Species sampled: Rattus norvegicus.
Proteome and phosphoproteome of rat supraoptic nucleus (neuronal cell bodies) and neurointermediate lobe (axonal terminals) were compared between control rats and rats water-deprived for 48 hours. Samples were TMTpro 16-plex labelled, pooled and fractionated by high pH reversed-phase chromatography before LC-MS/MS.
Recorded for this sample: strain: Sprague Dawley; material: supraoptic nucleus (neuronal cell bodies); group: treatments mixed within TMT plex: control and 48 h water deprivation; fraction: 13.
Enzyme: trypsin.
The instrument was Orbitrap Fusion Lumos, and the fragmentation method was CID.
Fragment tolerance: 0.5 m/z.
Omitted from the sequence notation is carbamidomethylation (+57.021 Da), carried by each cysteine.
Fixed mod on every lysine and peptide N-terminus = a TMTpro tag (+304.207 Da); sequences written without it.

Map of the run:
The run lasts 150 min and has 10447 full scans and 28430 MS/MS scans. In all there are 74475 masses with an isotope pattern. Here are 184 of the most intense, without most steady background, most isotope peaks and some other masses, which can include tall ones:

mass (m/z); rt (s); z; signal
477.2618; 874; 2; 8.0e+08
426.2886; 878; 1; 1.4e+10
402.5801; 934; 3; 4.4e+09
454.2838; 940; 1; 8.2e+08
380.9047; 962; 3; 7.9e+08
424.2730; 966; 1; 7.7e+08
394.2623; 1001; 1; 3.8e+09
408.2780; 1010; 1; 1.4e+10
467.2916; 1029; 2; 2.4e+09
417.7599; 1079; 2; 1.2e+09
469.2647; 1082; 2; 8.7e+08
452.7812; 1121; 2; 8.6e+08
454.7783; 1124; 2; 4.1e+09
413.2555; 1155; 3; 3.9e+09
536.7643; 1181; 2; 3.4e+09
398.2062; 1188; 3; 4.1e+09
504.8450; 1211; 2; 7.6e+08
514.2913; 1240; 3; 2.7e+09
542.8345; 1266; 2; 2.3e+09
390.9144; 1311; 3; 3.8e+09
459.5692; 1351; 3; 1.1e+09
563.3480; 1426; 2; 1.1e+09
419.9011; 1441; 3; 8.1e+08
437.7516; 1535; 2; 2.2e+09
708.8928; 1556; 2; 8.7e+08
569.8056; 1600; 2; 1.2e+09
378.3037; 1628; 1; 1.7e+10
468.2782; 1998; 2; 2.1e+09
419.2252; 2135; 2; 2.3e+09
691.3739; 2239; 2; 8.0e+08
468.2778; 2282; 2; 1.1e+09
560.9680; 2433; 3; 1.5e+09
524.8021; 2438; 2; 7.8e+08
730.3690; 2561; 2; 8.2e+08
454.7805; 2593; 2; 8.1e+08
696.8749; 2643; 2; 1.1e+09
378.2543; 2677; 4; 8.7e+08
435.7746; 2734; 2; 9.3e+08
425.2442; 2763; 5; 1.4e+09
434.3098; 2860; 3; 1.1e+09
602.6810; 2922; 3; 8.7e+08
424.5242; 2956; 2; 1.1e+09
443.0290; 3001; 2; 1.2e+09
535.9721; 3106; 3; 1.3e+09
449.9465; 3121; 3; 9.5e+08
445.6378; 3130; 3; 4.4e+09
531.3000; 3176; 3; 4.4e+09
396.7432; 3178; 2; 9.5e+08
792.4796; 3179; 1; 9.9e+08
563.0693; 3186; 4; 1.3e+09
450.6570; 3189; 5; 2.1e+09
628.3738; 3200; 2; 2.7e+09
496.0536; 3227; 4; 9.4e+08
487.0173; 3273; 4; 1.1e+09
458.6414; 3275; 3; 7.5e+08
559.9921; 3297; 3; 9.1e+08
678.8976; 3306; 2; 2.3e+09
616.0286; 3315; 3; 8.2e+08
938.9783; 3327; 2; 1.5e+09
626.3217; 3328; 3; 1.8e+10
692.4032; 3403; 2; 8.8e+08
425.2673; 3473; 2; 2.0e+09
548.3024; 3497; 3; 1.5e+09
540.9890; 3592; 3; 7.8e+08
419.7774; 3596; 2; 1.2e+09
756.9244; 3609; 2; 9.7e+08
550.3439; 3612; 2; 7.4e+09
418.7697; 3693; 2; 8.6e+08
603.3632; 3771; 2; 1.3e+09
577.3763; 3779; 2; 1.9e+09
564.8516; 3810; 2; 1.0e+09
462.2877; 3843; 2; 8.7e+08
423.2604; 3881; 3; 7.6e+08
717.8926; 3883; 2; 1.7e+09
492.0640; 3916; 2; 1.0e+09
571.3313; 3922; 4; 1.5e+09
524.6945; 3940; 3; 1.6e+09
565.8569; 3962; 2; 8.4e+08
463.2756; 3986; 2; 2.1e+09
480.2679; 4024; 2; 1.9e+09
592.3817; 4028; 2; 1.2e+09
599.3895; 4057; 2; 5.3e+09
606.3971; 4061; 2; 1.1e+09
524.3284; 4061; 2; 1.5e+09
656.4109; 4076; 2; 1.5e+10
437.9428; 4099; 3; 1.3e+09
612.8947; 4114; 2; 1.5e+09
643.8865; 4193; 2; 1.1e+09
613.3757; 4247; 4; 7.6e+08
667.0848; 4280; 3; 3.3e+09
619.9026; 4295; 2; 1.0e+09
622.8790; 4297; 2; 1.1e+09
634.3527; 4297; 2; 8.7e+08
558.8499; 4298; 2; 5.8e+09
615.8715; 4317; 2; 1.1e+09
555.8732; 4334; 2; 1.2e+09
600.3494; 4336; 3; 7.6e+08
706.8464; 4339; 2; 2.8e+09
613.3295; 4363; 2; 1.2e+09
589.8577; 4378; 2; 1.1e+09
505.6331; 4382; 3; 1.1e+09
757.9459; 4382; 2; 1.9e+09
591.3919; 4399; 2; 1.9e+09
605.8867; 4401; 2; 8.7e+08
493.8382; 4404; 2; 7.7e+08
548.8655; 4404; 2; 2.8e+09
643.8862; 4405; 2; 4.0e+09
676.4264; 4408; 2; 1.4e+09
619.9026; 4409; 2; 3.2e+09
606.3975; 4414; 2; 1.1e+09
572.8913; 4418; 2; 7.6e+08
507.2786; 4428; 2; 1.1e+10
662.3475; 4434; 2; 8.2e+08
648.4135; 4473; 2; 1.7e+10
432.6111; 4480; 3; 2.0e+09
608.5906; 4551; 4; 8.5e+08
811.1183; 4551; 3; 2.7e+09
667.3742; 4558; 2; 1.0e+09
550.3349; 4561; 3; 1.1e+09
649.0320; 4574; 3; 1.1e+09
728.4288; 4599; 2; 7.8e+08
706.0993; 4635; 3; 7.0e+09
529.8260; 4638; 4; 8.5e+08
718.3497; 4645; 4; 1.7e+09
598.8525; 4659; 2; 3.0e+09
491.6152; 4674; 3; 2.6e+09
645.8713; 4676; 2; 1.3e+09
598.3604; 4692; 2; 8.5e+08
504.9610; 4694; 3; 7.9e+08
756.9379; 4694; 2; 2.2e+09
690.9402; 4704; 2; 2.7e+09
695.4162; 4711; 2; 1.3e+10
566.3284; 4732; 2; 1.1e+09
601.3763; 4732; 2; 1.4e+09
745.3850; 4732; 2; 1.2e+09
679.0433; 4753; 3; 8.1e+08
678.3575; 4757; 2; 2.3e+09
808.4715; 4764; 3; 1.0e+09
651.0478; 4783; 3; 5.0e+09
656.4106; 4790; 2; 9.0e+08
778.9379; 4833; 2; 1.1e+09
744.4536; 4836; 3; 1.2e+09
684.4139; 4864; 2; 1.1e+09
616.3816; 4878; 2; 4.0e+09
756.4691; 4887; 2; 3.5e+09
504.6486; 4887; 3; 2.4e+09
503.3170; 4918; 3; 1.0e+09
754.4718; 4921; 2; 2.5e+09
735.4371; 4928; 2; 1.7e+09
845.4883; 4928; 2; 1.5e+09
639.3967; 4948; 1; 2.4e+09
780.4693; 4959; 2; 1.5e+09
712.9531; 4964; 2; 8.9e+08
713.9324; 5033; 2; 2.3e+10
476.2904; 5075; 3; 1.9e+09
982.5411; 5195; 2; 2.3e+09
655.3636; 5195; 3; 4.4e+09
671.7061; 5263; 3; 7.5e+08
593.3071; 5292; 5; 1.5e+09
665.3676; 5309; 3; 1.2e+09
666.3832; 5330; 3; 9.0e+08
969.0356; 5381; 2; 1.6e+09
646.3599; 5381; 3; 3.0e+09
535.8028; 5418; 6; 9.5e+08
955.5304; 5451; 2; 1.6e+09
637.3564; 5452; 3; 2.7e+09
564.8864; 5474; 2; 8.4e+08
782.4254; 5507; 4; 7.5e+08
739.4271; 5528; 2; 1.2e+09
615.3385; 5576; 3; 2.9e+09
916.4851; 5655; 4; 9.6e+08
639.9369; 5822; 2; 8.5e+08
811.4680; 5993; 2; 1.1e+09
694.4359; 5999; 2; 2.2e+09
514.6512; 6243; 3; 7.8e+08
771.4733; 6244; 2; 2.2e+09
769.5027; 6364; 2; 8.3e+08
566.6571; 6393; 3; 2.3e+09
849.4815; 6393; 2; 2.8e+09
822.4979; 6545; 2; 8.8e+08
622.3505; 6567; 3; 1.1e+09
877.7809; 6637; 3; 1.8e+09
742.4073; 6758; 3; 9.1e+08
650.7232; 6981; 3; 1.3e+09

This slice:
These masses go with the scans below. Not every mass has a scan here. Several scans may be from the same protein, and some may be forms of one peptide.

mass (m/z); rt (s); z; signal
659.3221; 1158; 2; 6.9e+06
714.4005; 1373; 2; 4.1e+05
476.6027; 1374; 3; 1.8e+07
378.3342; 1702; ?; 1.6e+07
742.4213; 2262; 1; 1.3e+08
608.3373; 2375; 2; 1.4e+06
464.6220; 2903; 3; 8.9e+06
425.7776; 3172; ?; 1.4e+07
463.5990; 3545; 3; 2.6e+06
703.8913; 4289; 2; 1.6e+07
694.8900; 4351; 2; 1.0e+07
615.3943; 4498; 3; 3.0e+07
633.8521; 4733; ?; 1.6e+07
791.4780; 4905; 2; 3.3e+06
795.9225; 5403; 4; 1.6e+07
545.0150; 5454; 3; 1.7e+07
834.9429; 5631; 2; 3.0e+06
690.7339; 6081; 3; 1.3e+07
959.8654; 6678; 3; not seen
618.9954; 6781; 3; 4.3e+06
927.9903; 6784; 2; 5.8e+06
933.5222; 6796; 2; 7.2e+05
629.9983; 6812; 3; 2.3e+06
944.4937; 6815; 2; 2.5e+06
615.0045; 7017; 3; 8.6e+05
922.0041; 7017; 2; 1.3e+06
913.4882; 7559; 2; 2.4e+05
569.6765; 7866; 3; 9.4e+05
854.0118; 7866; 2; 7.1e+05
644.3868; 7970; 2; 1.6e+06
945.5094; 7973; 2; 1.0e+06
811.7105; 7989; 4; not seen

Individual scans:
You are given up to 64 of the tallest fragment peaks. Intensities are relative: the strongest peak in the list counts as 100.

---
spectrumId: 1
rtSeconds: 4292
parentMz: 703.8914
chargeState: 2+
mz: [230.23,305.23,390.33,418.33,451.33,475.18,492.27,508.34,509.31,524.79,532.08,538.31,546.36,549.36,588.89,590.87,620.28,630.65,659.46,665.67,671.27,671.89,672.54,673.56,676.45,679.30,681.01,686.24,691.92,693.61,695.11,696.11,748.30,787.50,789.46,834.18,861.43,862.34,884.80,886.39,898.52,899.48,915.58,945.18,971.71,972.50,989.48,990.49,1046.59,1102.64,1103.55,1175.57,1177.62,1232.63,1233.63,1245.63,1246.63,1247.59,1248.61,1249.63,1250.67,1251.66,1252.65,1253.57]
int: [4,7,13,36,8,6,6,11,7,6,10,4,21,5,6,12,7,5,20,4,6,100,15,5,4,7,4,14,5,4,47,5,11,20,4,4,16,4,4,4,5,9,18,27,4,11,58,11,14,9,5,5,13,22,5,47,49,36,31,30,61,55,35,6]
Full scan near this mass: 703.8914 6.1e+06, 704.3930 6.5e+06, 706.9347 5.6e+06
Fragment annotation: 390.33: a1, 418.33: b1, 475.18: y4-NH3, 492.27: y4, 546.36: b2, 620.28: y5, 659.46: b3, 695.11: precursor-H2O++, 748.30: y6, 787.50: b4, 861.43: y7, 862.34: y7 iso1, 898.52: b5-NH3, 915.58: b5, 972.50: y8-NH3, 989.48: y8, 990.49: y8 iso1, 1046.59: b6, 1232.63: b8, 1233.63: b8 iso1
Ranking:
1. IQLQQMGER	99%
From: Spectrin repeat containing nuclear envelope protein 1 (Syne1, A0ABK0LEP2)

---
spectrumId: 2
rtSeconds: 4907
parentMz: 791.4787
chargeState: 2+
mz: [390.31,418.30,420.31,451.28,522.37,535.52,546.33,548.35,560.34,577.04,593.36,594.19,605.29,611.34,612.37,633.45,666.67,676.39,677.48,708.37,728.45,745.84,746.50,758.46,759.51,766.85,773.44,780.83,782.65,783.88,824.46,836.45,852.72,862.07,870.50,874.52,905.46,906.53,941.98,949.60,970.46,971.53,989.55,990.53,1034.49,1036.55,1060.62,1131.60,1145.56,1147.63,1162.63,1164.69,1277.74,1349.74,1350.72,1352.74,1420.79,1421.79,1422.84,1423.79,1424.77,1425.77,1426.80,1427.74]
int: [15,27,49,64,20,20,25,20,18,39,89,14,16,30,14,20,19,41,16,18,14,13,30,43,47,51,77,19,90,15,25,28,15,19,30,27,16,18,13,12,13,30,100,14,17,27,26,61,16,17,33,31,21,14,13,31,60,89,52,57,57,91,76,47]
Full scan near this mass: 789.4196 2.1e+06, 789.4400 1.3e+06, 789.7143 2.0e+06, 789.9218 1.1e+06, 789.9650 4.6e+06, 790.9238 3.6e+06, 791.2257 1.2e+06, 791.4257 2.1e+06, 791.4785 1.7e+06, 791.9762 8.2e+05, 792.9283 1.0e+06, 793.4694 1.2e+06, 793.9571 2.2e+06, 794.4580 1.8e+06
Fragment annotation: 390.31: a1, 418.30: b1, 451.28: y1, 522.37: y2, 546.33: b2, 593.36: y3, 594.19: y3 iso1, 605.29: a3, 633.45: b3, 708.37: y4, 728.45: b4-H2O, 746.50: b4, 782.65: precursor-H2O++, 836.45: y5, 874.52: b5, 949.60: y6, 971.53: b6-H2O, 989.55: b6, 990.53: b6 iso1, 1036.55: y7, 1060.62: b7, 1131.60: b8, 1147.63: y8-NH3, 1164.69: y8
Ranking:
1. LQSLQDAAK	99%
From: Spectrin repeat containing nuclear envelope protein 1 (Syne1, A0ABK0LEP2)

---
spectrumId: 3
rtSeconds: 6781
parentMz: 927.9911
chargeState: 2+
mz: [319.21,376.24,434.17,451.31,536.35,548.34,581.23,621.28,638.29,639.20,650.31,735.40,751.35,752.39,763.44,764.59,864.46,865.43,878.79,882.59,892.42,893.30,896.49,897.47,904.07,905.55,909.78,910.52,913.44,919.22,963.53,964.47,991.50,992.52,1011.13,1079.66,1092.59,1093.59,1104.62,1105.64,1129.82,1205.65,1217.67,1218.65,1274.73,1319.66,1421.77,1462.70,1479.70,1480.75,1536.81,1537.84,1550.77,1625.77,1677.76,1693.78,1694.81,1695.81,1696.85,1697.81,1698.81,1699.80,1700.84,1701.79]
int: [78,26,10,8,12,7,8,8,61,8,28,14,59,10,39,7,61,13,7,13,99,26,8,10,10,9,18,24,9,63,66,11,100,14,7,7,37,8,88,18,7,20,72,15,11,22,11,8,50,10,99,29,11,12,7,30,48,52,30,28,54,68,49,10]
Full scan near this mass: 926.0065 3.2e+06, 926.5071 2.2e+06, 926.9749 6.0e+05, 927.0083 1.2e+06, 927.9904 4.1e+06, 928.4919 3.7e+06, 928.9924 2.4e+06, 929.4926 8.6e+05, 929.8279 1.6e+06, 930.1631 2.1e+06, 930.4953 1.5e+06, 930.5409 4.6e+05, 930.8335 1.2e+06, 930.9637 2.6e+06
Fragment annotation: 319.21: y3, 376.24: b1, 434.17: y4, 536.35: b2, 581.23: y5, 621.28: y6-NH3, 638.29: y6, 639.20: y6 iso1, 650.31: b3, 735.40: a4, 751.35: y7, 752.39: y7 iso1, 763.44: b4, 764.59: b4 iso1, 864.46: y8, 865.43: y8 iso1, 892.42: b5, 893.30: b5 iso1, 919.22: precursor-H2O++, 963.53: y9, 964.47: y9 iso1, 991.50: b6, 992.52: b6 iso1, 1092.59: y10, 1093.59: y10 iso1, 1104.62: b7, 1105.64: b7 iso1, 1205.65: y11, 1217.67: b8, 1218.65: b8 iso1, 1274.73: b9, 1319.66: y12, 1421.77: b10, 1462.70: y13-NH3, 1479.70: y13, 1480.75: y13 iso1, 1536.81: b11, 1537.84: b11 iso1
Ranking:
1. ACNLEVILGFDGSR	99%
From: Collagen alpha-3(VI) chain (Col6a3, A0A8I6AHL9)

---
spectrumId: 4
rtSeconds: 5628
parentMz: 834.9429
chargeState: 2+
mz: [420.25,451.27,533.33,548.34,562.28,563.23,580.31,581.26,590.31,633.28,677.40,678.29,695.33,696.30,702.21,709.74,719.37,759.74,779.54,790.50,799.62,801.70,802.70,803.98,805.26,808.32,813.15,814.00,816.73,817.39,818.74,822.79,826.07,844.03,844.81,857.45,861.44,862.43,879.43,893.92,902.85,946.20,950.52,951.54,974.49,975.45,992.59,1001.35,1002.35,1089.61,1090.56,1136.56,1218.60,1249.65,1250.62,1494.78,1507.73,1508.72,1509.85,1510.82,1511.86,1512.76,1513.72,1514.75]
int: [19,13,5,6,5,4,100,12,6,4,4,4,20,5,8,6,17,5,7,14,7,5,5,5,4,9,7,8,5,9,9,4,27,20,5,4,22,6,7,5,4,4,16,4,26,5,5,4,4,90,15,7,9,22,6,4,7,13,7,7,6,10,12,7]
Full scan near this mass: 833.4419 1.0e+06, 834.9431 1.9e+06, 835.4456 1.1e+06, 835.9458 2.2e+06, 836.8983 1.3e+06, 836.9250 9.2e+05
Fragment annotation: 420.25: b1, 451.27: y3, 533.33: b2, 580.31: y4, 581.26: y4 iso1, 590.31: b3, 677.40: y5-H2O, 678.29: y5-NH3, 695.33: y5, 696.30: y5 iso1, 719.37: b4, 790.50: b5, 808.32: y6, 826.07: precursor-H2O++, 861.44: b6, 879.43: y7, 950.52: y8, 951.54: y8 iso1, 974.49: b7, 975.45: b7 iso1, 1089.61: b8, 1090.56: b8 iso1, 1136.56: y10, 1218.60: b9, 1249.65: y11, 1250.62: y11 iso1, 1494.78: b11
Ranking:
1. DLGEAALN[Deamidated]EYLR	99%
From: Cytosolic 10-formyltetrahydrofolate dehydrogenase (Aldh1l1, P28037)

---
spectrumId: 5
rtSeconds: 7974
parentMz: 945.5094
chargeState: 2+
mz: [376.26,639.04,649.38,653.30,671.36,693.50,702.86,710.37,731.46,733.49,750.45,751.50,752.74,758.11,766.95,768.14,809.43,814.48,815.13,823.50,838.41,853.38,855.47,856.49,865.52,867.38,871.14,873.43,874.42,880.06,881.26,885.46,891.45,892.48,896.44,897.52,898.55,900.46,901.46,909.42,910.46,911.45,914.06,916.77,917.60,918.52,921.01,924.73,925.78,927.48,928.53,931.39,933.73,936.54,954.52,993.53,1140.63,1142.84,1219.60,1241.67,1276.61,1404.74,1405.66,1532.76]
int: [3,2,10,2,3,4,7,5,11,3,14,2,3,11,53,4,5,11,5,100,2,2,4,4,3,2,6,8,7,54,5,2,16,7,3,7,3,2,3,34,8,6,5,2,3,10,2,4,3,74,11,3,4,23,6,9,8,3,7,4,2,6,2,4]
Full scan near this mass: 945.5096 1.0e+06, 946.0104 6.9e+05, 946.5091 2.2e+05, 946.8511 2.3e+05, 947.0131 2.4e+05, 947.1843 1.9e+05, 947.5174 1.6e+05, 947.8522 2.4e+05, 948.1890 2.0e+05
Fragment annotation: 376.26: b1, 649.38: b3, 671.36: y7, 750.45: b4, 751.50: b4 iso1, 897.52: y9, 898.55: y9 iso1, 918.52: b5-H2O, 954.52: y10, 993.53: b6, 1140.63: y11, 1219.60: b8, 1241.67: y12, 1276.61: b9, 1404.74: b10, 1405.66: b10 iso1, 1532.76: b12
Ranking:
1. ASWTWGPEGQGAILL	99%
From: Protein-arginine deiminase type-2 (Padi2, P20717)

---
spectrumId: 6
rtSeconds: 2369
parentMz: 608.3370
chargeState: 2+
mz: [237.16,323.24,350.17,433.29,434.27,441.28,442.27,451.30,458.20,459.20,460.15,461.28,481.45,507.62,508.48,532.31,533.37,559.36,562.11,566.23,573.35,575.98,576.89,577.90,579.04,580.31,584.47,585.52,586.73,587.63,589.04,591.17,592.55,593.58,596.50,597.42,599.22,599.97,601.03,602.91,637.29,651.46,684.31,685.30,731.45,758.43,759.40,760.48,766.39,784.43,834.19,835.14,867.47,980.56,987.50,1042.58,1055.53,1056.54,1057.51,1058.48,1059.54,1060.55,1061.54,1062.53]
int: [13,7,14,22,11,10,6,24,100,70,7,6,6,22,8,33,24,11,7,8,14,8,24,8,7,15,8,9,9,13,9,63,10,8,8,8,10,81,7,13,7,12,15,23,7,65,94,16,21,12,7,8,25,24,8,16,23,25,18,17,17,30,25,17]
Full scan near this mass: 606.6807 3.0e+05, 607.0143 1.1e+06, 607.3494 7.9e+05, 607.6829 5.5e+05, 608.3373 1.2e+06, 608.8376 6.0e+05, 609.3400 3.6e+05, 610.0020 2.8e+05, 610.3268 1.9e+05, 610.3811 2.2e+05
Fragment annotation: 433.29: b1, 441.28: y4-NH3, 458.20: y4, 532.31: b2, 599.22: precursor-H2O++, 684.31: y6, 758.43: b4, 766.39: y7-NH3
Ranking:
1. QVPEPGER	95%
From: Adhesion G protein-coupled receptor B2 (Adgrb2, D3ZN99)

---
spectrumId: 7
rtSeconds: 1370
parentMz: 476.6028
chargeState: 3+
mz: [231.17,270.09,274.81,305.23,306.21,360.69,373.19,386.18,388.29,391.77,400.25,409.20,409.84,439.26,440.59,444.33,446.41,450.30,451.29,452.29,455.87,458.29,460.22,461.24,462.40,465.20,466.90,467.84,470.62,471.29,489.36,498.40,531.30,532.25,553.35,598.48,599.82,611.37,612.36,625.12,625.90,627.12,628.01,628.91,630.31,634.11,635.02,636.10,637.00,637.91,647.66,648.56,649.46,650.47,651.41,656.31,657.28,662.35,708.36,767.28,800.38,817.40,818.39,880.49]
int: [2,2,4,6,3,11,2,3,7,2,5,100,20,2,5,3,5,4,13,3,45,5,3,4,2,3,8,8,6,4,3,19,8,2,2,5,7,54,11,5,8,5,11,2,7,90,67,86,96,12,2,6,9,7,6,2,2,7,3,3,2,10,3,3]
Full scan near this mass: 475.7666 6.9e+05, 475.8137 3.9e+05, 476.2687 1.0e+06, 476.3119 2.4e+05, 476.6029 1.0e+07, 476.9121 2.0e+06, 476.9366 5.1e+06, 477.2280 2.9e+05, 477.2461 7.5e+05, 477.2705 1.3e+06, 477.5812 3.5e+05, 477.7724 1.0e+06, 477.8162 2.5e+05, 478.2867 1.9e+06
Fragment annotation: 409.20: b5++, 451.29: y1, 452.29: y1 iso1, 461.24: b1, 531.30: b2-NH3, 532.25: b2-NH3 iso1, 611.37: y2, 612.36: y2 iso1, 708.36: y3-H2O, 817.40: b5, 818.39: b5 iso1, 880.49: y5
Ranking:
1. RSPGDCK	95%
From: Serpin family F member 2 (Serpinf2, A0A8I6AQI7)

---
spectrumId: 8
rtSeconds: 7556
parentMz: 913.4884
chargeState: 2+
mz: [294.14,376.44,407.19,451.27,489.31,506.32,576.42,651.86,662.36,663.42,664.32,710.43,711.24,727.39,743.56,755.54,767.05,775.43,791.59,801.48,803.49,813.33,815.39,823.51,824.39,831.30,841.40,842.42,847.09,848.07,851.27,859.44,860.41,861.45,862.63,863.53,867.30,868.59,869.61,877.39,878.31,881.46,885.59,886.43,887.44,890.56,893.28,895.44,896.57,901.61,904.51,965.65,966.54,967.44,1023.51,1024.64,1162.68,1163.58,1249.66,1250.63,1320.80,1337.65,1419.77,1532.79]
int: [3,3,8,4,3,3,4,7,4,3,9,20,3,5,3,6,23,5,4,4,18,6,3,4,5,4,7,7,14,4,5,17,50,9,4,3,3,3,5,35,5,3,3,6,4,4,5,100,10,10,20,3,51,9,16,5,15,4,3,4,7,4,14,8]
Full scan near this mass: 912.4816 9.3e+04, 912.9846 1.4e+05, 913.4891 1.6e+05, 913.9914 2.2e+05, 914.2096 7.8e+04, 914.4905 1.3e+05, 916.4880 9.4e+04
Fragment annotation: 294.14: y2, 407.19: y3, 489.31: b2, 506.32: y4, 576.42: b3, 662.36: a5, 664.32: y6, 775.43: a6, 803.49: b6, 860.41: y8, 861.45: y8 iso1, 904.51: precursor-H2O++, 966.54: b7, 967.44: b7 iso1, 1023.51: y9, 1024.64: y9 iso1, 1162.68: b9, 1163.58: b9 iso1, 1249.66: b10, 1250.63: y12, 1320.80: b11, 1337.65: y13, 1419.77: b12, 1532.79: b13
Ranking:
1. ALSGGLYPVSAVLCD	99%
From: Ornithine aminotransferase, mitochondrial (Oat, P04182)

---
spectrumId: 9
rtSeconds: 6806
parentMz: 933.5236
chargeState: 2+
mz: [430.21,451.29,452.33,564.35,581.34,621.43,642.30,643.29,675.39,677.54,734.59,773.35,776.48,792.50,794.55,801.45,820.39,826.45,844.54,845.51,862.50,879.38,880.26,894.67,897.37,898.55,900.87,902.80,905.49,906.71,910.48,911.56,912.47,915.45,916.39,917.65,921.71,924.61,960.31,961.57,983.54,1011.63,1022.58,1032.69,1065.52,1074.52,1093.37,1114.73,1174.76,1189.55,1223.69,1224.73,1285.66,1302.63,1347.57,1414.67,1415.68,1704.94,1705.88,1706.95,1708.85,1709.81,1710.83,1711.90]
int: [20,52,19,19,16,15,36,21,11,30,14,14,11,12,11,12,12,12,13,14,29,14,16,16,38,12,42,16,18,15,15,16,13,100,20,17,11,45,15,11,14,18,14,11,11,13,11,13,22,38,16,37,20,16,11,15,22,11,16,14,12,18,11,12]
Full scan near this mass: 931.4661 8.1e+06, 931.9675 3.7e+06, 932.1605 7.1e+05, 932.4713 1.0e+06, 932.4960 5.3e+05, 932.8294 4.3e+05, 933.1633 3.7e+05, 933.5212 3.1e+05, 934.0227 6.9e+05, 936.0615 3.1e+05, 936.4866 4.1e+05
Fragment annotation: 451.29: y1, 564.35: y2, 581.34: b2, 677.54: y3, 773.35: a4, 792.50: y4, 801.45: b4, 905.49: y5, 924.61: precursor-H2O++, 1065.52: y6, 1074.52: b6, 1189.55: b7, 1285.66: y8, 1302.63: b8, 1414.67: y9, 1415.68: b9
Ranking:
1. FEGYCIDLLK	50%
2. FEGYCLDLLK	50%
From: Glutamate receptor ionotropic, kainate 3 (Grik3, P42264)

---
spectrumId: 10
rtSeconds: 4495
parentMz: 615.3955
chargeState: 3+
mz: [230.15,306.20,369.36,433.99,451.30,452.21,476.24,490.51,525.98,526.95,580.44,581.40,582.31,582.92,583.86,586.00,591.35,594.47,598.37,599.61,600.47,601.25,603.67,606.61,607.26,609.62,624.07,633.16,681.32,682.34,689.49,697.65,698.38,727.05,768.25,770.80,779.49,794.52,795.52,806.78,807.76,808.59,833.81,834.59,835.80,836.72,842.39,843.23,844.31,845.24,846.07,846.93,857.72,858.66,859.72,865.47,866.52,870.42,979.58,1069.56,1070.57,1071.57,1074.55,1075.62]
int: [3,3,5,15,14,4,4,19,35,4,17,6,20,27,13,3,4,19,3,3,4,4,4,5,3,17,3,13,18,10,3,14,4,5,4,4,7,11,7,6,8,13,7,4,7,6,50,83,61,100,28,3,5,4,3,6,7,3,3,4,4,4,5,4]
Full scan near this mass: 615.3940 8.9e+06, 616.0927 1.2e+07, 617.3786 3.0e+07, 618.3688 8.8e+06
Fragment annotation: 451.30: y1, 452.21: y1 iso1, 525.98: b4++, 580.44: y2, 581.40: y2 iso1, 582.31: b5++, 609.62: precursor-H2O+++, 633.16: b6++, 681.32: y3, 682.34: y3 iso1, 697.65: b7++, 794.52: y4, 865.47: y5, 866.52: b2, 979.58: b3
Ranking:
1. KELALTEK	99%
From: Protein-arginine deiminase type-2 (Padi2, P20717)

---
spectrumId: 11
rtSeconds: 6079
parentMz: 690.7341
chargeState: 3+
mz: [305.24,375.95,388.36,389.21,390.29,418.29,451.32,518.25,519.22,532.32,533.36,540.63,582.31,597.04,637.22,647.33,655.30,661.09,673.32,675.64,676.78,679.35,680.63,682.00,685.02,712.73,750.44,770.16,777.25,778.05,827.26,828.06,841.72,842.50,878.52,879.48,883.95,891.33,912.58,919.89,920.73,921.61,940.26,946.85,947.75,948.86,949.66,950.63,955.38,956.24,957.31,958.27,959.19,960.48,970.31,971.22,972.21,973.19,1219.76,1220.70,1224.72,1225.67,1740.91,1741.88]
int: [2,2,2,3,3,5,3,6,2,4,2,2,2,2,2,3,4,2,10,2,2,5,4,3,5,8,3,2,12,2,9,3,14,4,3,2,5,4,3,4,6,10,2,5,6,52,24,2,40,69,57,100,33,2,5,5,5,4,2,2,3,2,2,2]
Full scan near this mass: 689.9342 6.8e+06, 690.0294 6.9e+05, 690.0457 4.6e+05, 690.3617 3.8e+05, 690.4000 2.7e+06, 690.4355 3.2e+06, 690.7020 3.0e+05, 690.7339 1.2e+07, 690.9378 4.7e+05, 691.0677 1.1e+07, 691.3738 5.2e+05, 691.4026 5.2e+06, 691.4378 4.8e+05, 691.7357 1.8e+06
Fragment annotation: 389.21: y3, 418.29: b1, 518.25: y4, 519.22: y4 iso1, 532.32: b2, 533.36: b2 iso1, 647.33: y5, 679.35: b3, 685.02: precursor-H2O+++, 712.73: b7++, 750.44: b4, 770.16: y10++, 777.25: b8++, 827.26: y11++, 841.72: b9++, 878.52: b5, 879.48: b5 iso1, 891.33: b10++, 948.86: b11++
Ranking:
1. LNFAQLKEEVDR	99%
From: Medium-chain acyl-CoA ligase ACSF2, mitochondrial (Acsf2, Q499N5)

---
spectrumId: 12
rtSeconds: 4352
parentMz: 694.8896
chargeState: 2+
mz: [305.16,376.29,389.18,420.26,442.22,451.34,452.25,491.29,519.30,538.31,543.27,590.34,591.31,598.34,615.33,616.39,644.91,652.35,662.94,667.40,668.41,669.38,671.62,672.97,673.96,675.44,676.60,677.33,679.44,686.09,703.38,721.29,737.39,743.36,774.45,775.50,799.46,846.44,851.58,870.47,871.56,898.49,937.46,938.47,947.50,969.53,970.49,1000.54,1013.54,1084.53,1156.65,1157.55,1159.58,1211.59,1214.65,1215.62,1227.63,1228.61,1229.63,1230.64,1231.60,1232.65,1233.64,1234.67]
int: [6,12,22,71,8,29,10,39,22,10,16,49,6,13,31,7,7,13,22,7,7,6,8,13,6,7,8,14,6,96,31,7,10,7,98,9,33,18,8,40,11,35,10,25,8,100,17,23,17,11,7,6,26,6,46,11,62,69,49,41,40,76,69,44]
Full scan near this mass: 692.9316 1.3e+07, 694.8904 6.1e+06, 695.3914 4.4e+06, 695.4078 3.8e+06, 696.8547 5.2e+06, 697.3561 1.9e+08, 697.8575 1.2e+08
Fragment annotation: 389.18: y3, 420.26: b1, 491.29: a2, 519.30: b2, 590.34: b3, 591.31: b3 iso1, 598.34: y5-NH3, 615.33: y5, 616.39: y5 iso1, 675.44: a4, 686.09: precursor-H2O++, 703.38: b4, 774.45: b5, 775.50: b5 iso1, 799.46: y7, 870.47: y8, 871.56: b6, 969.53: y9, 970.49: y9 iso1, 1000.54: b7, 1214.65: b9, 1215.62: b9 iso1
Ranking:
1. DVALAPEVDR	99%
From: Spectrin repeat containing nuclear envelope protein 1 (Syne1, A0ABK0LEP2)

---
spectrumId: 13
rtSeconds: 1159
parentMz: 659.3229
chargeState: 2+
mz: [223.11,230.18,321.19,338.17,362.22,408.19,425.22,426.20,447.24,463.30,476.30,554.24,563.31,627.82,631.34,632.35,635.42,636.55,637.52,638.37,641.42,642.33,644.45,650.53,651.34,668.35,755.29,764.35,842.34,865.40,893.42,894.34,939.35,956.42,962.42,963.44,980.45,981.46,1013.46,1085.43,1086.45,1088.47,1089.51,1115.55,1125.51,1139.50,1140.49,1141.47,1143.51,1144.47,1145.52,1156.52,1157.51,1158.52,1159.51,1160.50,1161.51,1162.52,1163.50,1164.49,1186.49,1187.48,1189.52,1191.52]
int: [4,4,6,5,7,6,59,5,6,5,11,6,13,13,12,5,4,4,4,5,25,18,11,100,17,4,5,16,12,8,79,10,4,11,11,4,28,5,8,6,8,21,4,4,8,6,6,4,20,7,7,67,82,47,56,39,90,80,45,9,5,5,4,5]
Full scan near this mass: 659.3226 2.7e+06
Fragment annotation: 321.19: y2-NH3, 338.17: y2, 362.22: b1, 408.19: y3-NH3, 425.22: y3, 426.20: y3 iso1, 476.30: b2, 554.24: y4, 563.31: b3, 650.53: precursor-H2O++, 668.35: y5, 755.29: y6, 764.35: b5, 842.34: y7, 865.40: a6, 893.42: b6, 894.34: b6 iso1, 939.35: y8-NH3, 956.42: y8, 962.42: b7-H2O, 980.45: b7, 981.46: b7 iso1, 1115.55: a8, 1125.51: b8-H2O, 1143.51: b8, 1144.47: b8 iso1
Ranking:
1. GNSSNESYR	99%
From: NEDD4 binding protein 2-like 1 (N4bp2l1, A0A0G2K1B7)

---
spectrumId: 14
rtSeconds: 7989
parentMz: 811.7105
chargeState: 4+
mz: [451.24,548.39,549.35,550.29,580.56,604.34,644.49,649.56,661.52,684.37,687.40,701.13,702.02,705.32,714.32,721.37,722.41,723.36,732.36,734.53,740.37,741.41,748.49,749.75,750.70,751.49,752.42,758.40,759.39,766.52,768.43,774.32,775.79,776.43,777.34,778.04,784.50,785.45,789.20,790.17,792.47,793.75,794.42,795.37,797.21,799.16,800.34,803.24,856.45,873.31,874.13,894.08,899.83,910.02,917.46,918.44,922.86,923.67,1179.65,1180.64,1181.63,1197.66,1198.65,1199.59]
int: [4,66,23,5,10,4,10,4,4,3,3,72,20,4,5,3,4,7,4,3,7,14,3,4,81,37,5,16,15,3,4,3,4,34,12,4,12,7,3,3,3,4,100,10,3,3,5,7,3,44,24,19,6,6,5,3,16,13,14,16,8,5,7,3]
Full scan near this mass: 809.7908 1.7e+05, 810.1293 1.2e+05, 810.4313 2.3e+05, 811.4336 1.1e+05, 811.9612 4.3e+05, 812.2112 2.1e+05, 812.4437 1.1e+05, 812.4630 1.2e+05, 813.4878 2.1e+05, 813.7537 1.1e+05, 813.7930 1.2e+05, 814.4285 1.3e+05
Fragment annotation: 451.24: y1, 548.39: y2, 549.35: y2 iso1, 580.56: b8++, 604.34: b3, 644.49: y3-NH3 or b9++, 661.52: y3, 684.37: b4-NH3, 701.13: b10++ or b4, 748.49: y4, 750.70: b11++, 873.31: y14++, 917.46: b6, 918.44: b6 iso1, 922.86: y15++
Ranking:
1. NANPSELEQIVPSPAFILAAESLPK	90%
From: Collagen alpha-3(VI) chain (Col6a3, A0A8I6AHL9)

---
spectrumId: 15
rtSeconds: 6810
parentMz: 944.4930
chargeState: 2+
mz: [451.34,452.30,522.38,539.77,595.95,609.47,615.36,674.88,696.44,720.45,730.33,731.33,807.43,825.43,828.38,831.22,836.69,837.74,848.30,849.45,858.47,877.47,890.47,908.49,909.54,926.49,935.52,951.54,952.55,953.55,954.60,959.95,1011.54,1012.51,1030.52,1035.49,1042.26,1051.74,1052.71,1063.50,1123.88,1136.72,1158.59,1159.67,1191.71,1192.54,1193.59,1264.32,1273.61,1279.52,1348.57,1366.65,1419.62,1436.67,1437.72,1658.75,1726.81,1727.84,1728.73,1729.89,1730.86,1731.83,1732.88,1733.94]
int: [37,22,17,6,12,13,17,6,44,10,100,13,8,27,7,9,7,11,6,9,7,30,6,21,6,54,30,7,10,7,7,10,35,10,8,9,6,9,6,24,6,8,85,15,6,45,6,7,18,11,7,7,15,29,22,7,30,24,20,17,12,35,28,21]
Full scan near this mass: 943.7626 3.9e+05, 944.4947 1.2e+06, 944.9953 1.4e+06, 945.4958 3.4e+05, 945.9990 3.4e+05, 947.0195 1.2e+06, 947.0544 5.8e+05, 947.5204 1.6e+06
Fragment annotation: 451.34: y1, 452.30: b1, 522.38: y2, 609.47: y3, 615.36: b2, 696.44: y4, 730.33: b3, 731.33: b3 iso1, 807.43: y5-H2O, 825.43: y5, 849.45: a4, 877.47: b4, 935.52: precursor-H2O++, 1011.54: y6, 1012.51: y6 iso1, 1035.49: a5, 1063.50: b5, 1158.59: y7, 1159.67: y7 iso1, 1192.54: b6, 1193.59: b6 iso1, 1273.61: y8, 1279.52: b7, 1348.57: b8-H2O, 1366.65: b8, 1419.62: b9-H2O, 1436.67: y9
Ranking:
1. FYDFWESSAK	99%
From: non-specific serine/threonine protein kinase (Wnk2, A0A0G2KAS8)

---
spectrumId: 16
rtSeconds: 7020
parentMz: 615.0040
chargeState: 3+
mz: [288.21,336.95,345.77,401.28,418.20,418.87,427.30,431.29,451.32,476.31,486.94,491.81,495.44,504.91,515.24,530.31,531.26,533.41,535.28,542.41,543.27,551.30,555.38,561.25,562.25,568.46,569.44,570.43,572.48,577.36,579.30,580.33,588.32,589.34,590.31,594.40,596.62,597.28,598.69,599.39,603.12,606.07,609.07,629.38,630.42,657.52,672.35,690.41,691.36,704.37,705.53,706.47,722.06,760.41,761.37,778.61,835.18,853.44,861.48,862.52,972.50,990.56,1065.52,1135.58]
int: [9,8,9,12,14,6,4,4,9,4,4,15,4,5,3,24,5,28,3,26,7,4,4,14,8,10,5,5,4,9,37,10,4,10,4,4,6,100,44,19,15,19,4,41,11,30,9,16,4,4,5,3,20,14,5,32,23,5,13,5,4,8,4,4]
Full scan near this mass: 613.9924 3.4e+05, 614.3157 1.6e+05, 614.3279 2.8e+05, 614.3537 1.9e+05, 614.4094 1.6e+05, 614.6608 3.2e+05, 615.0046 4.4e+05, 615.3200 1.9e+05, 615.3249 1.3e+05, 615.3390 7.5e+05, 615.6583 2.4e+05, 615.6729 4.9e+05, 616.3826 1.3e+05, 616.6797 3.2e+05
Fragment annotation: 288.21: y2, 345.77: b4++, 401.28: y3, 431.29: y7++, 476.31: b2, 491.81: b6++, 530.31: y4, 531.26: y4 iso1, 533.41: b7-H2O++, 542.41: b7++, 568.46: y9-H2O++, 577.36: y9++, 589.34: b3, 590.31: b3 iso1, 598.69: b8-H2O++, 629.38: y5, 630.42: y5 iso1, 657.52: b9++, 672.35: b4-H2O, 690.41: b4, 691.36: b4 iso1, 722.06: b10++, 760.41: y6, 761.37: y6 iso1, 778.61: b11++, 835.18: b12++, 853.44: b5, 861.48: y7, 862.52: y7 iso1, 972.50: y8-H2O, 990.56: y8, 1065.52: b7-H2O, 1135.58: y9-H2O
Ranking:
1. GNITYETMVEILR	99%
From: Secernin 3 (Scrn3, A0A0G2K189)

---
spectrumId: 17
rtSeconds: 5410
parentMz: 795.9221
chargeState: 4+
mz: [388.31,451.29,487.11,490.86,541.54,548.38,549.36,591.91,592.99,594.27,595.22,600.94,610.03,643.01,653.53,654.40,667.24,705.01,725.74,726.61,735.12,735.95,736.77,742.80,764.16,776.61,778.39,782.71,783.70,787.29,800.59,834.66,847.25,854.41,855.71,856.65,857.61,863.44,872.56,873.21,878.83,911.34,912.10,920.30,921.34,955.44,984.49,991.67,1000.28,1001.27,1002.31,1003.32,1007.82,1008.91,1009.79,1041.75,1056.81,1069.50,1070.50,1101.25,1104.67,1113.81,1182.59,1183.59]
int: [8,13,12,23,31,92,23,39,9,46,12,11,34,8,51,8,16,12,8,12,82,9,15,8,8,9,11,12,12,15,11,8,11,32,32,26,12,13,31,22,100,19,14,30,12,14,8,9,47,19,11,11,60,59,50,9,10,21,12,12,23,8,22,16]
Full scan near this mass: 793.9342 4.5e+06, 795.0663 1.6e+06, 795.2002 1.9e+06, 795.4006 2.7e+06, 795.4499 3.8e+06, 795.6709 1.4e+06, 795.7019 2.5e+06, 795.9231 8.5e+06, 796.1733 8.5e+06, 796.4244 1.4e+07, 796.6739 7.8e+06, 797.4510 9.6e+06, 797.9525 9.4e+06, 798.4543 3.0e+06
Fragment annotation: 451.29: y1, 490.86: y3++, 541.54: y4++, 548.38: y2, 549.36: y2 iso1, 591.91: b7++, 594.27: b2, 595.22: b2 iso1, 610.03: y5++, 653.53: y6++, 735.12: y7++, 800.59: b10++, 854.41: b4, 855.71: y9++, 863.44: y16+++, 878.83: b16+++, 920.30: y10++, 955.44: b5, 1000.28: y11++, 1056.81: y12++, 1069.50: b6, 1070.50: b6 iso1, 1101.25: b15++, 1113.81: y13++, 1182.59: b7, 1183.59: b7 iso1
Ranking:
1. CEPYTNLCQEIYSHTKPK	99%
From: MICOS complex subunit (Apoo, M0R7V3)

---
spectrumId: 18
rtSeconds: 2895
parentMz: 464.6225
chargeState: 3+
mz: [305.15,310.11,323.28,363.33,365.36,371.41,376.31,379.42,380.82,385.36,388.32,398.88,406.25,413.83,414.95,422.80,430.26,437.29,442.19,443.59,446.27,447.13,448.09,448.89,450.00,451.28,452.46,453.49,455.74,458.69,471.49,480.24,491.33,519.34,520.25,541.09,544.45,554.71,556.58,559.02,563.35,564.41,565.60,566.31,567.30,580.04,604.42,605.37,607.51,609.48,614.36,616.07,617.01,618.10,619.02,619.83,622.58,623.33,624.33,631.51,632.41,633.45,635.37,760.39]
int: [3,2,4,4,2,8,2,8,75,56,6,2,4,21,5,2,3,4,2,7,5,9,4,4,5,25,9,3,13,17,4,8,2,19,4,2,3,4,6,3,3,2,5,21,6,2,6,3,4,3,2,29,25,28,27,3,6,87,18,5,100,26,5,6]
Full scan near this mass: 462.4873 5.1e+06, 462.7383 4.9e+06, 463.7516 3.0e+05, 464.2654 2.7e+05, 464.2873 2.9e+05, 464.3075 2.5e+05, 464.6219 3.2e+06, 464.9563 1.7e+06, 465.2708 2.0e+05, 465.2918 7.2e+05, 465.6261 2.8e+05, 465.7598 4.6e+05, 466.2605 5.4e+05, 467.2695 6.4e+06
Fragment annotation: 380.82: y4++, 385.36: b4++, 406.25: b1, 413.83: b5++, 451.28: y1, 452.46: y1 iso1, 458.69: precursor-H2O+++, 491.33: a2, 519.34: b2, 520.25: b2 iso1, 566.31: y2, 567.30: y2 iso1, 604.42: a3, 614.36: b3-H2O, 623.33: y3, 624.33: y3 iso1, 632.41: b3, 633.45: b3 iso1, 760.39: y4
Ranking:
1. TLIHGDK	99%
From: Cytosolic 10-formyltetrahydrofolate dehydrogenase (Aldh1l1, P28037)

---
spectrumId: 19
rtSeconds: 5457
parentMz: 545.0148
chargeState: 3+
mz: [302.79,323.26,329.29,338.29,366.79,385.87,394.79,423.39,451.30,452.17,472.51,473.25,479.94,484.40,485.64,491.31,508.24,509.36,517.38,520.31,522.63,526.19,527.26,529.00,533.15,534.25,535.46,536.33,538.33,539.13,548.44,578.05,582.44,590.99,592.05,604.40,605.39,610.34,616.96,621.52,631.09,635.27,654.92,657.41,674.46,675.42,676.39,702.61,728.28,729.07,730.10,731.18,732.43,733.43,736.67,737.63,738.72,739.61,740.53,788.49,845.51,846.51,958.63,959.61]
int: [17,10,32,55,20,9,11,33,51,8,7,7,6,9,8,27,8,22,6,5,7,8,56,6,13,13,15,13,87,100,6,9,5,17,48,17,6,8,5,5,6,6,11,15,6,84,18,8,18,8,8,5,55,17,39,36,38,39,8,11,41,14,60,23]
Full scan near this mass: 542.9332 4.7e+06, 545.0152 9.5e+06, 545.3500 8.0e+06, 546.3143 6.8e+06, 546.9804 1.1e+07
Fragment annotation: 302.79: b3++, 366.79: b4++, 385.87: y4-H2O++, 394.79: y4++, 423.39: b5++, 451.30: y1, 452.17: y1 iso1, 473.25: b2-H2O, 479.94: b6++, 491.31: b2, 520.31: y2-H2O, 538.33: y2, 539.13: precursor-H2O+++, 548.44: b7++, 592.05: b8++, 604.40: b3, 605.39: b3 iso1, 621.52: y8++, 657.41: y3-H2O, 675.42: y3, 676.39: y3 iso1, 732.43: b4, 733.43: b4 iso1, 788.49: y4, 845.51: b5, 846.51: b5 iso1, 958.63: b6, 959.61: b6 iso1
Ranking:
1. SVLQLLHSK	99%
From: LisH domain-containing protein ARMC9 (Armc9, A1A5P5)

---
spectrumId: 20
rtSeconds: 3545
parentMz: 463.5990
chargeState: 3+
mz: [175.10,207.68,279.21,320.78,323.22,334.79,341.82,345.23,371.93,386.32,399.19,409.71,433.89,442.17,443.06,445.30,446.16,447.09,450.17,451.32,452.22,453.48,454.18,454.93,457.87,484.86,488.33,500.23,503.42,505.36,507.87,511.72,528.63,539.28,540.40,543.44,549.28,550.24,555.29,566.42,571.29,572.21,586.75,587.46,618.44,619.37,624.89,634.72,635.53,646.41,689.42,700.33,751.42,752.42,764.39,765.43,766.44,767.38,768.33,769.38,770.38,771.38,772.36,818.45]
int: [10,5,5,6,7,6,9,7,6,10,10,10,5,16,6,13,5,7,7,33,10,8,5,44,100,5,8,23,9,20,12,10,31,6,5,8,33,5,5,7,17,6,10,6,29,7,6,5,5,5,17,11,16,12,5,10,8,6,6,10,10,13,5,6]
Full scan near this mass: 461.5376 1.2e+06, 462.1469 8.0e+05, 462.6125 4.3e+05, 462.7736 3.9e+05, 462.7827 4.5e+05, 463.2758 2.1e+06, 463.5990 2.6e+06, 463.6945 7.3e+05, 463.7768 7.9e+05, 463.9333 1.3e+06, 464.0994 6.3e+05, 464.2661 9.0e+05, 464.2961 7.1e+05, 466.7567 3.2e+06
Fragment annotation: 175.10: y1, 341.82: y6-H2O++, 386.32: y7++, 399.19: y3, 409.71: b5++, 445.30: b6++, 457.87: precursor-H2O+++, 500.23: y4, 505.36: b2, 539.28: b8++, 571.29: y5, 572.21: y5 iso1, 618.44: b3, 619.37: b3 iso1, 689.42: b4, 700.33: y6, 771.38: y7, 772.36: y7 iso1, 818.45: b5
Ranking:
1. SLLAEATSHR	99%
From: Spectrin repeat containing nuclear envelope protein 1 (Syne1, A0ABK0LEP2)

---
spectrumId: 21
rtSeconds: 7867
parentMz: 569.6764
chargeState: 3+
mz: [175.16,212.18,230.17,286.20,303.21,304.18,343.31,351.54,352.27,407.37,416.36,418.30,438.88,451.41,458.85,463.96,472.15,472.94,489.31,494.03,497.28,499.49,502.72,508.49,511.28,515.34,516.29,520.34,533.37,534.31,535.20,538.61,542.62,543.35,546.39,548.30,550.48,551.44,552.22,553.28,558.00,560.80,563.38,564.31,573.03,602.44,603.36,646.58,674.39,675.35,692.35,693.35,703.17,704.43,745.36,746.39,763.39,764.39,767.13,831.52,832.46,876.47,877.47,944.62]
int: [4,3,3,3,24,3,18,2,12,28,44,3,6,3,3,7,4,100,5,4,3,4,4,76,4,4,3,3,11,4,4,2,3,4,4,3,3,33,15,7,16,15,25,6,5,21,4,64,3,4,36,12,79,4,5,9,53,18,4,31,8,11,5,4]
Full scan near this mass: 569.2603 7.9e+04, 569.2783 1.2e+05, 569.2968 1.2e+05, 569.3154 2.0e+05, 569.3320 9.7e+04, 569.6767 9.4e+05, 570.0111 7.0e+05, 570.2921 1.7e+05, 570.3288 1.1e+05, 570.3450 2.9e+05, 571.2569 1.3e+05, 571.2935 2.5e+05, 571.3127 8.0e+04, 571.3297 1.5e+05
Fragment annotation: 175.16: y1, 303.21: y2, 352.27: b4++, 416.36: y3, 418.30: b1, 438.88: y7++, 472.94: b6++, 489.31: b2, 508.49: b7++, 563.38: y4, 564.31: y4 iso1, 602.44: b3, 603.36: b3 iso1, 646.58: b9++, 674.39: y5-H2O, 675.35: y5-NH3, 692.35: y5, 693.35: y5 iso1, 703.17: b10++, 745.36: y6-H2O, 746.39: y6-NH3, 763.39: y6, 764.39: y6 iso1, 831.52: b5, 832.46: b5 iso1, 876.47: y7, 877.47: y7 iso1, 944.62: b6
Ranking:
1. LALTQLAEFLQR	99%
From: Spectrin repeat containing nuclear envelope protein 1 (Syne1, A0ABK0LEP2)

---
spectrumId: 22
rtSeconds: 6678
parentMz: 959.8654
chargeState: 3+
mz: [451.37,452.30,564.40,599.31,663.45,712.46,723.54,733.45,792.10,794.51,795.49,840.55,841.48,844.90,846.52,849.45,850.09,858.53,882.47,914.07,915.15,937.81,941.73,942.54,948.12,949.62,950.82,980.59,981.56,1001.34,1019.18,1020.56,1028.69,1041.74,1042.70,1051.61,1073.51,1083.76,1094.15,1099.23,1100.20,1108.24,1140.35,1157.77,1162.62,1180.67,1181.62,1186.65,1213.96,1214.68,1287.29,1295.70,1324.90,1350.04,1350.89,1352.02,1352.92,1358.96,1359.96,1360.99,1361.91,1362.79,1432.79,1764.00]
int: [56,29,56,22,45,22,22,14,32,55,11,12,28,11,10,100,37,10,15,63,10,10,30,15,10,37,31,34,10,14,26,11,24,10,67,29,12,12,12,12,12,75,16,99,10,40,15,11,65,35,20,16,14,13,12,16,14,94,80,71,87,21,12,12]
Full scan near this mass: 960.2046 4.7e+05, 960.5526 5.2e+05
Fragment annotation: 451.37: y1, 564.40: y2, 599.31: b2, 663.45: y3, 712.46: b3, 723.54: b7++, 792.10: b8++, 794.51: y4, 795.49: y4 iso1, 840.55: b9-H2O++, 841.48: b4, 849.45: b9++, 914.07: b10++, 949.62: b11++, 980.59: y5, 981.56: y5 iso1, 1019.18: y12++, 1042.70: b12++, 1051.61: y6, 1083.76: y13++, 1099.23: b13-H2O++, 1108.24: b13++, 1140.35: y14++, 1157.77: b14++, 1162.62: y7-H2O, 1180.67: y7, 1181.62: y7 iso1, 1213.96: y15++ or b15++, 1295.70: y8, 1432.79: y9
Ranking:
1. FFLEN[Deamidated]GKHDEAWMVLK	95%
From: Synaptic vesicle glycoprotein 2A (Sv2a, Q02563)

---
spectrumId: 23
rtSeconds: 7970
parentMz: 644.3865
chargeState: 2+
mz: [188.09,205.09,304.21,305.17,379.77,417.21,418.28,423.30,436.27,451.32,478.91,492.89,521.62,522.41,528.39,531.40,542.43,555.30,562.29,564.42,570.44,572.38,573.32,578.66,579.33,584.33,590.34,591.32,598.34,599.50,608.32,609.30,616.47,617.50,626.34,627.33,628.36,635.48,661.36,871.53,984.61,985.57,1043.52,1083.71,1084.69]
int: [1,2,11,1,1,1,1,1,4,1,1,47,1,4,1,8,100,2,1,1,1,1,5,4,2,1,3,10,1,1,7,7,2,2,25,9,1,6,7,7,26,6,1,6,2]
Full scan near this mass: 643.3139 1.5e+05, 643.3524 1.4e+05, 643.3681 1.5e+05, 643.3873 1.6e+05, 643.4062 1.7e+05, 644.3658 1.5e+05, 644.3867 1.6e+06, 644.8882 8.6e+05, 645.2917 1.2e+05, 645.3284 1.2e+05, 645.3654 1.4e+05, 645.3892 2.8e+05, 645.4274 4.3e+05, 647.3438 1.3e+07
Fragment annotation: 205.09: y1, 304.21: y2, 417.21: y3, 531.40: b2-NH3, 635.48: precursor-H2O++, 661.36: b3, 871.53: b5, 984.61: b6, 985.57: b6 iso1, 1083.71: b7, 1084.69: b7 iso1
Ranking:
1. ENLPLIVW	98%
From: Dolichol-phosphate mannosyltransferase subunit 1 (rCG_32280, A6JXN6)

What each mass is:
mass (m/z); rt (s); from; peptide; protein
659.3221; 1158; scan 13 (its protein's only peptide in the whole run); GNSSNESYR; N4bp2l1 (rests on one peptide)
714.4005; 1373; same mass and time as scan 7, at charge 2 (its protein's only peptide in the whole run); RSPGDCK; Serpinf2 (rests on one peptide)
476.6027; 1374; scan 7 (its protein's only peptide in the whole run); RSPGDCK; Serpinf2 (rests on one peptide)
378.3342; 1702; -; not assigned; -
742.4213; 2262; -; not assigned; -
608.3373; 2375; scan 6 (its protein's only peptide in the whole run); QVPEPGER; Adgrb2 (rests on one peptide)
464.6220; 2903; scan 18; TLIHGDK; Aldh1l1
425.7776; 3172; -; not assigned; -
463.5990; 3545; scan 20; SLLAEATSHR; Syne1
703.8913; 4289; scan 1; IQLQQMGER; Syne1
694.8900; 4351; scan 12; DVALAPEVDR; Syne1
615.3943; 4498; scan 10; KELALTEK; Padi2
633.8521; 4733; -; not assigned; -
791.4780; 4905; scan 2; LQSLQDAAK; Syne1
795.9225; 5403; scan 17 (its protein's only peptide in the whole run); CEPYTNLCQEIYSHTKPK; Apoo (rests on one peptide)
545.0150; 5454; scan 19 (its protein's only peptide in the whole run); SVLQLLHSK; Armc9 (rests on one peptide)
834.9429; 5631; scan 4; DLGEAALN[Deamidated]EYLR; Aldh1l1
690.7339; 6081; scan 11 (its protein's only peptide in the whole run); LNFAQLKEEVDR; Acsf2 (rests on one peptide)
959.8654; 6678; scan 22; FFLEN[Deamidated]GKHDEAWMVLK; Sv2a
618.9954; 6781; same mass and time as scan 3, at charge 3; ACNLEVILGFDGSR; Col6a3
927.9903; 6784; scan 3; ACNLEVILGFDGSR; Col6a3
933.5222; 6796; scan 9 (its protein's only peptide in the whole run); FEGYCIDLLK (I or L uncertain); Grik3 (rests on one peptide)
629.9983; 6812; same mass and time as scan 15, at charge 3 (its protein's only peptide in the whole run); FYDFWESSAK; Wnk2 (rests on one peptide)
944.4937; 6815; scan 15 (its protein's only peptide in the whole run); FYDFWESSAK; Wnk2 (rests on one peptide)
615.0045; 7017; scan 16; GNITYETMVEILR; Scrn3
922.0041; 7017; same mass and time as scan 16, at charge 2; GNITYETMVEILR; Scrn3
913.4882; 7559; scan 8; ALSGGLYPVSAVLCD; Oat
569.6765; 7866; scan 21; LALTQLAEFLQR; Syne1
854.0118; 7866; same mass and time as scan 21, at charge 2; LALTQLAEFLQR; Syne1
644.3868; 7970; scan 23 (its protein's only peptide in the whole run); ENLPLIVW; Dolichol-phosphate mannosyltransferase subunit 1 (A6JXN6) (rests on one peptide)
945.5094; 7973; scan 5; ASWTWGPEGQGAILL; Padi2
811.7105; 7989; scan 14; NANPSELEQIVPSPAFILAAESLPK; Col6a3

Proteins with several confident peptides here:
- Scans 1, 2, 12, 20 and 21: 5 peptides of Spectrin repeat containing nuclear envelope protein 1 (Syne1, A0ABK0LEP2). These scans cover residues 1853-1864, 2037-2046, 5350-5359, 5612-5620 and 7837-7845 of its 8820 residues.
- Scans 3 and 14: 2 peptides of Collagen alpha-3(VI) chain (Col6a3, A0A8I6AHL9). These scans cover residues 977-1001 and 1831-1844 of its 3316 residues.
- Scans 4 and 18: 2 peptides of Cytosolic 10-formyltetrahydrofolate dehydrogenase (Aldh1l1, P28037). These scans cover residues 122-128 and 883-894 of its 902 residues.
- Scans 5 and 10: 2 peptides of Protein-arginine deiminase type-2 (Padi2, P20717). These scans cover residues 138-152 and 557-564 of its 665 residues.